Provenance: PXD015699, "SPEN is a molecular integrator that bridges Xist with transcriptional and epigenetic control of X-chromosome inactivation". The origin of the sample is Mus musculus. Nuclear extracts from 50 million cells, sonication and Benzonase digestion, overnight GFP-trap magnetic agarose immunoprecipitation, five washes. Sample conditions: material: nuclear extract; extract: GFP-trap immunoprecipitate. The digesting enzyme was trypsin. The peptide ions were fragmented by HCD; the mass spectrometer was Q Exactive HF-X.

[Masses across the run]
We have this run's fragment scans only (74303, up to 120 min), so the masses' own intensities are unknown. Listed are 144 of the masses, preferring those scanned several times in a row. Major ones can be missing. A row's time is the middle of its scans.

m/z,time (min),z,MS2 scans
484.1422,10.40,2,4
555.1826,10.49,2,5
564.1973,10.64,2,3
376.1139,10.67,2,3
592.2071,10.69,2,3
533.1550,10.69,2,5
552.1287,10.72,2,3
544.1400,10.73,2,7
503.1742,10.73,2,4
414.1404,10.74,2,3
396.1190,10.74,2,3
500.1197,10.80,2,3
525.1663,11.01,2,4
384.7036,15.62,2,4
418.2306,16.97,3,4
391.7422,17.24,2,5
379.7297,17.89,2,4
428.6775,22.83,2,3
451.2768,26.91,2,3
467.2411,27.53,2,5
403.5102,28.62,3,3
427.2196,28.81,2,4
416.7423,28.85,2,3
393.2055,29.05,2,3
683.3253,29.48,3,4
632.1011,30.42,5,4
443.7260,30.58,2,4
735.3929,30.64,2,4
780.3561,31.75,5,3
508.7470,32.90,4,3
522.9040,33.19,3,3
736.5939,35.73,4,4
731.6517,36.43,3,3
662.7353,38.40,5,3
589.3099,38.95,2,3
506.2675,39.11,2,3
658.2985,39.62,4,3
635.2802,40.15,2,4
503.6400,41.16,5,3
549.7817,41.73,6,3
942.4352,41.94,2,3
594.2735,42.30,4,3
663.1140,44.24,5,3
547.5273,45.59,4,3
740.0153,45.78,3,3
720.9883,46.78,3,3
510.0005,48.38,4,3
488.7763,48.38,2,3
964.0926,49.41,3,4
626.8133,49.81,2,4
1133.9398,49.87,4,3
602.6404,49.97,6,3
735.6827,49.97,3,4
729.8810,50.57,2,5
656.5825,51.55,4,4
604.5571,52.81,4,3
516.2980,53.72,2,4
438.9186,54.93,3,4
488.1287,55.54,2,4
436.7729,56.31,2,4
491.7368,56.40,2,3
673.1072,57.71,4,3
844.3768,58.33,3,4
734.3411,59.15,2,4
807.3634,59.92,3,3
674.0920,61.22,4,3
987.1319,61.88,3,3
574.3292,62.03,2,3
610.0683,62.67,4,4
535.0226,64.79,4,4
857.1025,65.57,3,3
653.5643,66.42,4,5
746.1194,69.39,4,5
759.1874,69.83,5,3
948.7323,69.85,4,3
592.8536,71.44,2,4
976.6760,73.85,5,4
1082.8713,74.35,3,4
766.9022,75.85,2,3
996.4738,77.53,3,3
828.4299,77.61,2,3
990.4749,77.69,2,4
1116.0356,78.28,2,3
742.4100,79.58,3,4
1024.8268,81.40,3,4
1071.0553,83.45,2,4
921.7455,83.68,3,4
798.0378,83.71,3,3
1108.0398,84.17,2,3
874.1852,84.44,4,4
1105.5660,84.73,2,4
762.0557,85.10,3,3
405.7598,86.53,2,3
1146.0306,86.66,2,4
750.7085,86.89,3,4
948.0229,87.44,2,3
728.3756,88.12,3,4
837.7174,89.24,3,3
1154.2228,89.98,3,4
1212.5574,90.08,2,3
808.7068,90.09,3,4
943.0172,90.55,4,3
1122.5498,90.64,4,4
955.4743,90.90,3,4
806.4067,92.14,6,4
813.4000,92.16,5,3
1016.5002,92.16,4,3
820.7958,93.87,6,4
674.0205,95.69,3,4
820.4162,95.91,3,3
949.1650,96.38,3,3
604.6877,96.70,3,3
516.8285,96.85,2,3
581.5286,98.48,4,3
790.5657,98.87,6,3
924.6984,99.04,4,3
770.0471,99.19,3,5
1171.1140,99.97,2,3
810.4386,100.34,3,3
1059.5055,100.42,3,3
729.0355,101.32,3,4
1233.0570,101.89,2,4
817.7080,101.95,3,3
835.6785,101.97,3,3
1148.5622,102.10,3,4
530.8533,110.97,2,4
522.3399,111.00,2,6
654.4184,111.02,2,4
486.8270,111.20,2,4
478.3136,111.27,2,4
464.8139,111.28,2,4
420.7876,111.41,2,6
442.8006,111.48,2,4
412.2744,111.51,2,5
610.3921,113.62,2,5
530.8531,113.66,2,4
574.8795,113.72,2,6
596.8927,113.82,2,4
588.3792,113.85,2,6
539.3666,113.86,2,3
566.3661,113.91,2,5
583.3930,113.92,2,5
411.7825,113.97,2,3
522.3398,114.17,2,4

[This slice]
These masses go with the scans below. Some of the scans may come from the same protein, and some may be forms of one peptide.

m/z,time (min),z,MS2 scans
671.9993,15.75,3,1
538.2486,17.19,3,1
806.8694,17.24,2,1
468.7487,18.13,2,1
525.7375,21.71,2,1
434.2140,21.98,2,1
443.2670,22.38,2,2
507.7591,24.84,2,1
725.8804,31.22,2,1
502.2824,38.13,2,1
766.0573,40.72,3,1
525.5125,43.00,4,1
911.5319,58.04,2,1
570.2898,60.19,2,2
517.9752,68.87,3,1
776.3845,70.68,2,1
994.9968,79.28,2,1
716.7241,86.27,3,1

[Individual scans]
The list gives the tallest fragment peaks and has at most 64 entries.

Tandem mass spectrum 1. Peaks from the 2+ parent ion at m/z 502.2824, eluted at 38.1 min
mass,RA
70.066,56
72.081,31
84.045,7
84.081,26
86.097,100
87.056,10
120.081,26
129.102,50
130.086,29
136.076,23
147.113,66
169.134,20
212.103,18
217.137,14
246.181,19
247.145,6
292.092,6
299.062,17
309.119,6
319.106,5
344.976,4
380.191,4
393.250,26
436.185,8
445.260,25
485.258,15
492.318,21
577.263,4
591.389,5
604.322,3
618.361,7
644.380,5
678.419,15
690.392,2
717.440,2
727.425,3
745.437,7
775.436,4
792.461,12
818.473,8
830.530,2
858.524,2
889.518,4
Fragment annotation:
* 70.07 = immonium P
* 72.08 = immonium V
* 84.08 = immonium K-NH3
* 87.06 = a1
* 120.08 = immonium F
* 129.10 = y1-H2O
* 130.09 = y1-NH3
* 147.11 = y1
* 212.10 = b2
* 246.18 = y2
* 247.15 = int(VF)
* 309.12 = b3-NH3
* 393.25 = y3
* 445.26 = y8++
* 492.32 = y4
* 591.39 = y5
* 678.42 = y6
* 775.44 = y7-NH3
* 792.46 = y7
* 889.52 = y8
First choice: NPNSVVFVK (prob. 99%)
Protein: TOX high mobility group box family member 4 (Tox4, Q8BU11)

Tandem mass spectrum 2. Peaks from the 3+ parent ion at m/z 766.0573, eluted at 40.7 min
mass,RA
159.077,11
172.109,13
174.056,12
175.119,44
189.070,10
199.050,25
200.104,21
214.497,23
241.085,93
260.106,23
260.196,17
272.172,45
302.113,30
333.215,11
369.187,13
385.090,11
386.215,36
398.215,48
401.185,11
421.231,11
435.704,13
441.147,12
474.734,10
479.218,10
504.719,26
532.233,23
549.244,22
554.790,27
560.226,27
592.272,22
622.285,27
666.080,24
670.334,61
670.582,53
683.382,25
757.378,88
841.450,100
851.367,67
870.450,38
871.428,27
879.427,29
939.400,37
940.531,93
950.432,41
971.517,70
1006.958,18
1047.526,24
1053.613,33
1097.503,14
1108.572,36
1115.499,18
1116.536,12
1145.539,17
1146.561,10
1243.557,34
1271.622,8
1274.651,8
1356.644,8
Fragment annotation:
* 398.22 = y3
* 421.23 = y8++
* 435.70 = b8++
* 479.22 = b9++
* 549.24 = b11-H2O++
* 622.29 = b12++
* 683.38 = y6
* 841.45 = y8
* 940.53 = y9
* 1047.53 = y20-H2O++
* 1053.61 = y10
* 1097.50 = b11-H2O
* 1115.50 = b11
* 1243.56 = b12
* 1356.64 = b13
First choice: ALQHMAAM(ox)SSAQIVSATAIHNK (prob. 60%); or ALQHM(ox)AAMSSAQIVSATAIHNK (prob. 30%)
Protein: Transcriptional enhancer factor TEF-1 (Tead1, P30051)

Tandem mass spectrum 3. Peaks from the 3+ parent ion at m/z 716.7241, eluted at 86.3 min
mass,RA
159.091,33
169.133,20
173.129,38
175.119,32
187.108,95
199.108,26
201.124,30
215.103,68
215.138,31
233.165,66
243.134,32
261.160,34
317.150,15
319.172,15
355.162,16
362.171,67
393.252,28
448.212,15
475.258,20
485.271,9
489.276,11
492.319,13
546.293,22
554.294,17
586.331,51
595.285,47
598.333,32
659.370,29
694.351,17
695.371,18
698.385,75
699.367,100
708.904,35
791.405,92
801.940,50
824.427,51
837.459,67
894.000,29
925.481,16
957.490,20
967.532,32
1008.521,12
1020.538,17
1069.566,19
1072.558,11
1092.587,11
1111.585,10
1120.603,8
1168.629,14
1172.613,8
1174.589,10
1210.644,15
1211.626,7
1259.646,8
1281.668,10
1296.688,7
Fragment annotation:
* 159.09 = immonium W
* 187.11 = a2
* 215.10 = b2
* 362.17 = b3
* 393.25 = y3
* 475.26 = b4
* 492.32 = y4
* 546.29 = b5
* 659.37 = y12++
* 708.90 = y13++
* 801.94 = y14++
* 837.46 = y15++
* 894.00 = y16++
* 967.53 = y17++
* 1259.65 = b11
First choice: DVFLAWVASRNPNSVVFVK (prob. 99%)
Protein: TOX high mobility group box family member 4 (Tox4, Q8BU11)

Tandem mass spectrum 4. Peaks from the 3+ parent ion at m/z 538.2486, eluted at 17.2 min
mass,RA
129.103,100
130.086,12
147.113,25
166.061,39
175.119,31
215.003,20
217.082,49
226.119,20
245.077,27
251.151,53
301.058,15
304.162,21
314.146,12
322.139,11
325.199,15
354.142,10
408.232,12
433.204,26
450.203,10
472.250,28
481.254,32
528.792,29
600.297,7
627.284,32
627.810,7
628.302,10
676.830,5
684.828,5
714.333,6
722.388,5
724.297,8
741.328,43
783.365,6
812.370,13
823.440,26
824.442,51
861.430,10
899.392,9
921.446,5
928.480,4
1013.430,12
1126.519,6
Fragment annotation:
* 175.12 = y1
* 217.08 = a2
* 245.08 = b2
* 304.16 = y2
* 314.15 = y5++
* 433.20 = y3
* 450.20 = y8++
* 600.30 = b5
* 627.28 = y5
* 627.81 = y11++
* 684.83 = y12++
* 714.33 = b6
* 724.30 = y6-NH3
* 741.33 = y6
* 783.37 = b7-H2O
* 812.37 = y7
* 899.39 = y8
* 1013.43 = y9
* 1126.52 = y10
First choice: DENKLNSANGHEER (prob. 99%)
Protein: RNA-binding protein 39 (Rbm39, Q8VH51)

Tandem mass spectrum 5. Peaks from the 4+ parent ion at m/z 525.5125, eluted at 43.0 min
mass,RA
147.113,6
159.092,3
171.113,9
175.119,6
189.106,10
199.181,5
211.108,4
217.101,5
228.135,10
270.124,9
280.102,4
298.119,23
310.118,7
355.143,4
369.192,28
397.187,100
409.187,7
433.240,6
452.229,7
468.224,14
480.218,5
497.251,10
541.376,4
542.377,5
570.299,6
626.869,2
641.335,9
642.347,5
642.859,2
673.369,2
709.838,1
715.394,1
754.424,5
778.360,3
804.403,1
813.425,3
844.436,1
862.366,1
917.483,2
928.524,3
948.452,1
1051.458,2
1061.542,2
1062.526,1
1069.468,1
Fragment annotation:
* 147.11 = y1
* 189.11 = a2
* 217.10 = b2
* 433.24 = y4
* 570.30 = y5
* 641.34 = y6
* 709.84 = y13++
* 754.42 = y7
* 778.36 = y14++
* 917.48 = y8
* 948.45 = b17++
* 1061.54 = y10
First choice: LCLTLHNNEGSYLAHTQGK (prob. 99%)
Protein: Splicing factor 3A subunit 2 (Sf3a2, Q62203)

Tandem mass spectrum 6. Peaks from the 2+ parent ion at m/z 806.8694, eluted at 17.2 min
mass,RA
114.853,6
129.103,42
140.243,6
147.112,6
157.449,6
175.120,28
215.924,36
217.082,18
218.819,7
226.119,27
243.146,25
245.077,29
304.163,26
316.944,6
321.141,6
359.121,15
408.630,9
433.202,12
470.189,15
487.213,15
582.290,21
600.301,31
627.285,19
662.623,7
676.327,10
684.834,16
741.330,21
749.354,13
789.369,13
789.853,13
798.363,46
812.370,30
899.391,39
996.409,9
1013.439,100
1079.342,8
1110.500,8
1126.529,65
The same neutral mass as scan 4, in a different charge state and at about the same time. The peaks in common include that scan's y3, y5, y6, y7, y8, y9, y10 and y12++.
Fragment annotation:
* 175.12 = y1
* 217.08 = a2
* 243.15 = int(NK)
* 245.08 = b2
* 304.16 = y2
* 359.12 = b3
* 433.20 = y3
* 470.19 = b4-NH3
* 487.21 = b4
* 582.29 = b5-H2O
* 600.30 = b5
* 627.29 = y5
* 676.33 = y12-NH3++
* 684.83 = y12++
* 741.33 = y6
* 749.35 = y13++
* 798.36 = p-NH3++
* 812.37 = y7
* 899.39 = y8
* 996.41 = y9-NH3
* 1013.44 = y9
* 1126.53 = y10
First choice: DENKLNSANGHEER (prob. 99%)
Protein: RNA-binding protein 39 (Rbm39, Q8VH51)

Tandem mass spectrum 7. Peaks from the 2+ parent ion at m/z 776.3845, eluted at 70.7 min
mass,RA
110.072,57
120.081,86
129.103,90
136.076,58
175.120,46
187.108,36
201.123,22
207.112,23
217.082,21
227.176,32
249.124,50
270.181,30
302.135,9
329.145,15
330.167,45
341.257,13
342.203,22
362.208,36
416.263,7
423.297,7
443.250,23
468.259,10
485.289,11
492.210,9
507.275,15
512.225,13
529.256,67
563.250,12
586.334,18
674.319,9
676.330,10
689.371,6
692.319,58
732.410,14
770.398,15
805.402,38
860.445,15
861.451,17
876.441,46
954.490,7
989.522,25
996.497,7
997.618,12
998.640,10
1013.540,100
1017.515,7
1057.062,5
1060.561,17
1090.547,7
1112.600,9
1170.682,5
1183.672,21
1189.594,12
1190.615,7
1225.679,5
Fragment annotation:
* 120.08 = immonium F
* 136.08 = immonium Y
* 175.12 = y1
* 207.11 = a2
* 329.15 = int(QEA)
* 492.21 = b4
* 512.23 = y5-NH3
* 529.26 = y5
* 563.25 = b5
* 676.33 = b6
* 692.32 = y6
* 805.40 = y7
* 860.45 = b8
* 876.44 = y8
* 989.52 = y9
* 1060.56 = y10
* 1189.59 = y11
First choice: SFQEALAIYPPCGR (prob. 99%)
Protein: Transcriptional enhancer factor TEF-1 (Tead1, P30051) (or a close relative)

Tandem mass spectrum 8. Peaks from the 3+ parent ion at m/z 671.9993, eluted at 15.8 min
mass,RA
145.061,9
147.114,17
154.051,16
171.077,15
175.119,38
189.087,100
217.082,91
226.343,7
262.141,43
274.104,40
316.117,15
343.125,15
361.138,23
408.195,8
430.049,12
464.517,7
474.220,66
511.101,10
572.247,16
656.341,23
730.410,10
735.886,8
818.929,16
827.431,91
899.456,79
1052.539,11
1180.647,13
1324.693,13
Fragment annotation:
* 145.06 = int(GS)
* 147.11 = y1
* 189.09 = y3++
* 217.08 = b2
* 262.14 = y2
* 274.10 = b3
* 343.13 = b4-H2O
* 361.14 = b4
* 474.22 = y4
* 730.41 = y6
* 827.43 = y15++
* 899.46 = y17++
First choice: SEGSPSPRQESAAKKPDDK (prob. 90%)
Protein: Mitogen-activated protein kinase kinase kinase kinase 4 (Map4k4, P97820)

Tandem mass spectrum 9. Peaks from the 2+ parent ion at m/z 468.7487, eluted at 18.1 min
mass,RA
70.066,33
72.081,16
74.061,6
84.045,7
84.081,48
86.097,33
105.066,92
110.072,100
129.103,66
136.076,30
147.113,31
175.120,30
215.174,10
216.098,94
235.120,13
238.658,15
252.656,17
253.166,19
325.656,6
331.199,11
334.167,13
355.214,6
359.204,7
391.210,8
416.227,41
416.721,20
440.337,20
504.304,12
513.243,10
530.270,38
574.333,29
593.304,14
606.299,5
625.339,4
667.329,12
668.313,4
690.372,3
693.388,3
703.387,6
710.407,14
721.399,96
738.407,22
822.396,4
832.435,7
Fragment annotation:
* 70.07 = immonium P
* 84.05 = immonium Q-NH3
* 84.08 = immonium K-NH3
* 129.10 = y1-H2O
* 147.11 = y1
* 216.10 = b2
* 331.20 = y3
* 391.21 = int(FSR)
* 416.23 = y7-H2O++
* 416.72 = y7-NH3++
* 574.33 = y5
* 606.30 = b5
* 703.39 = y6-H2O
* 721.40 = y6
* 832.44 = y7-NH3
First choice: SQFSRPSK (prob. 95%)
Protein: Target of EGR1 protein 1 (Toe1, Q9D2E2)
Probable co-eluting peptide: LRPHAYHNGPSR, charge 3, m/z 468.91; its peaks: y1 175.12, y3 359.20, b4 504.30, y5 530.27, y6 667.33, b6 738.41

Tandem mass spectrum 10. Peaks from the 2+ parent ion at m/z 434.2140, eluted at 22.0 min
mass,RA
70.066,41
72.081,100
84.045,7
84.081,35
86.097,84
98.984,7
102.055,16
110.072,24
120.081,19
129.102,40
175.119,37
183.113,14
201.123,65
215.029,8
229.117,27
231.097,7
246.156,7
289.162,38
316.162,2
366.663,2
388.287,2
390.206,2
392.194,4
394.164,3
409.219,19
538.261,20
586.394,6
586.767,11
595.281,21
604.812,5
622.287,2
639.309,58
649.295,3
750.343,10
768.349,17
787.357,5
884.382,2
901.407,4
Fragment annotation:
* 72.08 = immonium V
* 84.05 = immonium E-H2O
* 102.06 = immonium E
* 175.12 = y1
* 201.12 = a2
* 229.12 = b2
* 231.10 = int(ET)
* 246.16 = y2
* 392.19 = y3-NH3
* 409.22 = y3
* 538.26 = y4
* 622.29 = y5-NH3
* 639.31 = y5
* 750.34 = y6-H2O
* 768.35 = y6
First choice: VETEYAR (prob. 99%)
Protein: Transcriptional enhancer factor TEF-1 (Tead1, P30051) (or a close relative)

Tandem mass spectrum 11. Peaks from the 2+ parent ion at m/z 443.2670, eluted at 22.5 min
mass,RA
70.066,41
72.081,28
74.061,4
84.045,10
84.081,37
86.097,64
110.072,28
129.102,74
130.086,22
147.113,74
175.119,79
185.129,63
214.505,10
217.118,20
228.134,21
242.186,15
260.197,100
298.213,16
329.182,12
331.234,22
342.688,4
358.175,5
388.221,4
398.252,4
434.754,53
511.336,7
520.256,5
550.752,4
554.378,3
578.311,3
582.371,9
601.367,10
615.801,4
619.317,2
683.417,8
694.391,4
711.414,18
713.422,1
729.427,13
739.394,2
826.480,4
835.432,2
Fragment annotation:
* 84.05 = immonium E-H2O
* 86.10 = immonium L/I
* 175.12 = y1
* 298.21 = int(LLA)
* 358.18 = y3-NH3
* 398.25 = b3
* 434.75 = p-NH3++
* 511.34 = b4
* 554.38 = a5
* 582.37 = b5
* 601.37 = y5
* 683.42 = a6
* 694.39 = b6-NH3
* 711.41 = b6
* 729.43 = y6
First choice: RQLLAER (prob. 99%)
Protein: Mitogen-activated protein kinase kinase kinase kinase 4 (Map4k4, P97820) (or a close relative)

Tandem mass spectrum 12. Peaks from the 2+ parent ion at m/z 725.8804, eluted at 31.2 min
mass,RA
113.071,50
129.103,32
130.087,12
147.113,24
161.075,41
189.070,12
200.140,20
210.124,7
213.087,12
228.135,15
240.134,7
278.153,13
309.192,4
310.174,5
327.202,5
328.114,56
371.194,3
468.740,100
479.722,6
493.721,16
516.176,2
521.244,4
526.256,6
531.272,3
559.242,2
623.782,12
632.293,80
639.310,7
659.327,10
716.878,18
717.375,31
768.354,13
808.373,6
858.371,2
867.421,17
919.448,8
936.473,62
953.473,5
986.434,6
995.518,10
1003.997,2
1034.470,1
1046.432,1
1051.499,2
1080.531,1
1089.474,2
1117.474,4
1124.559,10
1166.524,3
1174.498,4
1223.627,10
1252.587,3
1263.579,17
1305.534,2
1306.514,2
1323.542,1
Fragment annotation:
* 200.14 = a2
* 210.12 = b2-H2O
* 228.14 = b2
* 309.19 = b3-H2O
* 310.17 = b3-NH3
* 327.20 = b3
* 639.31 = y5
* 716.88 = p-H2O++
* 717.38 = p-NH3++
* 768.35 = y6
* 867.42 = y7
* 995.52 = y8
* 1124.56 = y9
* 1223.63 = y10
First choice: QVVEKVETEYAR (prob. 99%)
Protein: Transcriptional enhancer factor TEF-1 (Tead1, P30051) (or a close relative)
Probable co-eluting peptide: GMPDDPRYNQMK, charge 2, m/z 726.32; its peaks: y1 147.11, b2 189.07, y2 278.15, b5 516.18, y7 936.47, b9 1046.43, y8 1051.50, y9 1166.52, b10 1174.50, y10 1263.58, b11 1305.53

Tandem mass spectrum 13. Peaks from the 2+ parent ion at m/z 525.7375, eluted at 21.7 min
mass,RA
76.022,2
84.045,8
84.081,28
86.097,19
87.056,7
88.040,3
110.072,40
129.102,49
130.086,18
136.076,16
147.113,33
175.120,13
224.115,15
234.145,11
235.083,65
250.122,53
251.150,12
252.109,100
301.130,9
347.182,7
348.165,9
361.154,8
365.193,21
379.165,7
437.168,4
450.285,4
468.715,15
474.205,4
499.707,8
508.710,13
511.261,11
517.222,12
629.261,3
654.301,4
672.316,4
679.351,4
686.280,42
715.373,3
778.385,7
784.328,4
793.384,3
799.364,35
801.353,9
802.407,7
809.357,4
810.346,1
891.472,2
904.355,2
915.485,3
Fragment annotation:
* 84.05 = immonium E-H2O
* 84.08 = immonium K-NH3
* 86.10 = immonium L/I
* 87.06 = a1
* 110.07 = immonium H
* 129.10 = y1-H2O
* 130.09 = y1-NH3
* 136.08 = immonium Y
* 147.11 = y1
* 224.12 = a2
* 235.08 = b2-NH3
* 250.12 = y2
* 251.15 = int(HL)
* 252.11 = b2
* 347.18 = b3-H2O
* 348.17 = b3-NH3
* 361.15 = y3-H2O
* 365.19 = b3
* 379.17 = y3
* 437.17 = int(GSYE)
* 468.72 = y8++
* 517.22 = p-NH3++
* 629.26 = y5
* 654.30 = b6-H2O
* 672.32 = b6
* 686.28 = y6
* 784.33 = b7-NH3
* 799.36 = y7
* 801.35 = b7
* 904.36 = b8
First choice: NHLGSYECK (prob. 99%)
Protein: Splicing factor 3A subunit 2 (Sf3a2, Q62203)

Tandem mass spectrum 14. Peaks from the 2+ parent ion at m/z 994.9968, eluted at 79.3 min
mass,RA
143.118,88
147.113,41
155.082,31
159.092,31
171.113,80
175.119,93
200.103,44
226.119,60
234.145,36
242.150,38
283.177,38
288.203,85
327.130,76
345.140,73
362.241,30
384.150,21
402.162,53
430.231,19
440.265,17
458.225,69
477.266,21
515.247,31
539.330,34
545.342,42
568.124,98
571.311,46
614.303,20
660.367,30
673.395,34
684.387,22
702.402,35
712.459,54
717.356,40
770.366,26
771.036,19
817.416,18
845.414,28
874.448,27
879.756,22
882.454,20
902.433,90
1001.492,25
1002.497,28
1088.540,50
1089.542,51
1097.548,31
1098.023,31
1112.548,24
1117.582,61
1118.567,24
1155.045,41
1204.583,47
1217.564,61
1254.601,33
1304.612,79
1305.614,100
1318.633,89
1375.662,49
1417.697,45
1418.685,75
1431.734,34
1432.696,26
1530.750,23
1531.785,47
Fragment annotation:
* 175.12 = y1
* 288.20 = y2
* 327.13 = b4-H2O
* 345.14 = b4
* 430.23 = a5
* 458.23 = b5
* 571.31 = b6
* 684.39 = b7
* 717.36 = y6
* 845.41 = y7
* 882.45 = b9-H2O
* 902.43 = y8
* 1001.49 = y9
* 1002.50 = y9 iso1
* 1088.54 = y10
* 1089.54 = y10 iso1
* 1217.56 = y11
* 1254.60 = b13-NH3
* 1304.61 = y12
* 1305.61 = y12 iso1
* 1417.70 = y13
* 1530.75 = y14
First choice: DASAILLSESVGQAQDDIR via the M+1 peak (prob. 90%)
Protein: Protein SLX4IP (Slx4ip, Q9D7Y9)

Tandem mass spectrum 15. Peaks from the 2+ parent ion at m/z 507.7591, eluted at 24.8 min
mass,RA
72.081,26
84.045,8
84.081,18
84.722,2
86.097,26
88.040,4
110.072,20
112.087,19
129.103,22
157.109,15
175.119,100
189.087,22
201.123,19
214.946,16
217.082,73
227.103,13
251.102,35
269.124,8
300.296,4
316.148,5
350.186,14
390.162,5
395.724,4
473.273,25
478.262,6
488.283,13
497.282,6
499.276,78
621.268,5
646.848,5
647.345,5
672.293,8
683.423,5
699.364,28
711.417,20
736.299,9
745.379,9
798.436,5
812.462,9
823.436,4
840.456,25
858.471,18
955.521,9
Fragment annotation:
* 72.08 = immonium V
* 84.05 = immonium E-H2O
* 84.08 = immonium K-NH3
* 129.10 = y1-H2O
* 189.09 = a2
* 217.08 = b2
* 316.15 = b3
* 350.19 = y6++
* 473.27 = y4
* 699.36 = y6
* 798.44 = y7
First choice: SEVPEPTQK (prob. 90%)
Protein: Mitogen-activated protein kinase kinase kinase kinase 4 (Map4k4, P97820)

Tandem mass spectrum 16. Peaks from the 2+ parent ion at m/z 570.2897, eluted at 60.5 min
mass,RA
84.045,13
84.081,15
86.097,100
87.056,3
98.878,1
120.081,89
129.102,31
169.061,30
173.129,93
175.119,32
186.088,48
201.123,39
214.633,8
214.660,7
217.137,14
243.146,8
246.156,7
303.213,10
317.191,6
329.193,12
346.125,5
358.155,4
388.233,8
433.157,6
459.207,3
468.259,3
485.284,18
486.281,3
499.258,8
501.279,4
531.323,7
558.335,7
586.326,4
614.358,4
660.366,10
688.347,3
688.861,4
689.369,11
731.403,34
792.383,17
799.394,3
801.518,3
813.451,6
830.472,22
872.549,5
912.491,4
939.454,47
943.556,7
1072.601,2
Fragment annotation:
* 84.05 = immonium Q-NH3
* 86.10 = immonium L/I
* 120.08 = immonium F
* 173.13 = a2
* 175.12 = y1
* 201.12 = b2
* 246.16 = y2
* 317.19 = y3
* 558.34 = y5
* 689.37 = y6
* 792.38 = y7
* 939.45 = y8
First choice: TVFCMQLAAR (prob. 99%)
Protein: RNA-binding protein 39 (Rbm39, Q8VH51)

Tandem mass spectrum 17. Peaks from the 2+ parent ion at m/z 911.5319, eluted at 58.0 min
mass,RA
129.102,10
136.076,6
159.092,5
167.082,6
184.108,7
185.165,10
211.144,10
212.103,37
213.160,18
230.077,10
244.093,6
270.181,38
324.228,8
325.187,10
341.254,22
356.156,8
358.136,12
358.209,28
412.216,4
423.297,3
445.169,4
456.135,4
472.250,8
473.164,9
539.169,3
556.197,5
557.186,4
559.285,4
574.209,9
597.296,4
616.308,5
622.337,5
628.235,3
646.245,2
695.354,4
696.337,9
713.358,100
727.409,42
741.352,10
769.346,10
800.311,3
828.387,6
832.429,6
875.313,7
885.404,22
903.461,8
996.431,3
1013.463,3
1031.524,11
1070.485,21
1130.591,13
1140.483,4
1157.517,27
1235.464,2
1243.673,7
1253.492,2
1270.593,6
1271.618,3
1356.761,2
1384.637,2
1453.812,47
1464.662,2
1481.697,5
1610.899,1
Fragment annotation:
* 185.17 = a2
* 213.16 = b2
* 270.18 = b3
* 324.23 = int(PII)
* 423.30 = int(VPII)
* 622.34 = y11++
* 727.41 = y13++
* 832.43 = y7
* 903.46 = y8
* 1031.52 = y9
* 1130.59 = y10
* 1243.67 = y11
* 1356.76 = y12
* 1453.81 = y13
First choice: VLGVPIIVQASQAEKNR (prob. 99%)
Protein: RNA-binding protein 39 (Rbm39, Q8VH51)
Probable co-eluting peptide: NDQDTWDYTNPNLSGQGDPGSNPNK, charge 3, m/z 912.06; its peaks: b2 230.08, b3 358.14, y3 358.21, y4 472.25, b4 473.16, y5 559.29, b5 574.21, y6 616.31, y7 713.36, y8 828.39, b7 875.31, y9 885.40, y10 1013.46, y11 1070.49, y12 1157.52, y13 1270.59, y14 1384.64, y15 1481.70

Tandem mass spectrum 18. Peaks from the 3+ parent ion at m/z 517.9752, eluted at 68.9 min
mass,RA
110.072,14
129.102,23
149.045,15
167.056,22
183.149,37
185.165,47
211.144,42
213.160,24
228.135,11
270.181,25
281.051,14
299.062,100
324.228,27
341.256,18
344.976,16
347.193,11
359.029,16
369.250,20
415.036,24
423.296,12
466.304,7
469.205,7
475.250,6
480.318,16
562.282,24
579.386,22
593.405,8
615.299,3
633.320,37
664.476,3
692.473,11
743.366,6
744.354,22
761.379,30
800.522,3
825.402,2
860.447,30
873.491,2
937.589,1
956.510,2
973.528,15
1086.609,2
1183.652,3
Relative to scan 17, this peptide measures about 270.15 Da lighter. The peaks in common include that scan's b2 and b3. Moved by the same mass: that scan's y7 to 562.28 (y5 here), y8 to 633.32 (y6 here), y9 to 761.38 (y7 here), y10 to 860.45 (y8 here), y11 to 973.53 (y9 here).
Fragment annotation:
* 129.10 = y1-H2O
* 183.15 = int(PI-CO)
* 185.17 = a2
* 211.14 = int(PI)
* 213.16 = b2
* 228.14 = int(VQ)
* 270.18 = b3
* 324.23 = int(PII)
* 341.26 = a4
* 347.19 = y3
* 369.25 = b4
* 423.30 = int(VPII)
* 466.30 = b5
* 475.25 = y4
* 562.28 = y5
* 579.39 = b6
* 633.32 = y6
* 664.48 = a7
* 692.47 = b7
* 743.37 = y7-H2O
* 744.35 = y7-NH3
* 761.38 = y7
* 860.45 = y8
* 956.51 = y9-NH3
* 973.53 = y9
* 1086.61 = y10
* 1183.65 = y11
First choice: VLGVPIIVQASQAEK (prob. 99%)
Protein: RNA-binding protein 39 (Rbm39, Q8VH51)

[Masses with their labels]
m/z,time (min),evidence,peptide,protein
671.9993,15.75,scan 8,SEGSPSPRQESAAKKPDDK,Map4k4
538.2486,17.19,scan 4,DENKLNSANGHEER,Rbm39
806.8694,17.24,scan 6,DENKLNSANGHEER,Rbm39
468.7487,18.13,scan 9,SQFSRPSK,Toe1
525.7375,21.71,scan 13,NHLGSYECK,Sf3a2
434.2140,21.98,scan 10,VETEYAR,Tead1 (or a close relative)
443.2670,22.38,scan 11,RQLLAER,Map4k4 (or a close relative)
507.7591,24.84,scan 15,SEVPEPTQK,Map4k4
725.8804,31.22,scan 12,QVVEKVETEYAR,Tead1 (or a close relative)
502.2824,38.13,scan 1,NPNSVVFVK,Tox4
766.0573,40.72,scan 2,ALQHMAAM(ox)SSAQIVSATAIHNK (site uncertain),Tead1
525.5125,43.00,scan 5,LCLTLHNNEGSYLAHTQGK,Sf3a2
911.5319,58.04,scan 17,VLGVPIIVQASQAEKNR,Rbm39
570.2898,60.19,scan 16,TVFCMQLAAR,Rbm39
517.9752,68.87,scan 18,VLGVPIIVQASQAEK,Rbm39
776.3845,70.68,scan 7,SFQEALAIYPPCGR,Tead1 (or a close relative)
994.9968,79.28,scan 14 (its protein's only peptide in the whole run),DASAILLSESVGQAQDDIR via the M+1 peak,Slx4ip (rests on one peptide)
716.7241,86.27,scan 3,DVFLAWVASRNPNSVVFVK,Tox4

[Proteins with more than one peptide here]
- Scans 1 and 3: 2 peptides of TOX high mobility group box family member 4 (Tox4, Q8BU11). These scans cover residues 601-619 of its 619 residues.
- Scans 2, 7, 10 and 12: 4 peptides of Transcriptional enhancer factor TEF-1 (Tead1, P30051). These scans cover residues 42-55, 118-139 and 332-343 of its 426 residues. 3 of the peptides could also come from a close relative.
- Scans 4, 6, 16, 17 and 18: 4 peptides of RNA-binding protein 39 (Rbm39, Q8VH51). These scans cover residues 18-31, 154-163 and 218-234 of its 530 residues.
- Scans 5 and 13: 2 peptides of Splicing factor 3A subunit 2 (Sf3a2, Q62203). These scans cover residues 49-76 of its 475 residues.
- Scans 8, 11 and 15: 3 peptides of Mitogen-activated protein kinase kinase kinase kinase 4 (Map4k4, P97820). These scans cover residues 388-394, 591-599 and 703-721 of its 1233 residues. 1 of the peptides could also come from a close relative.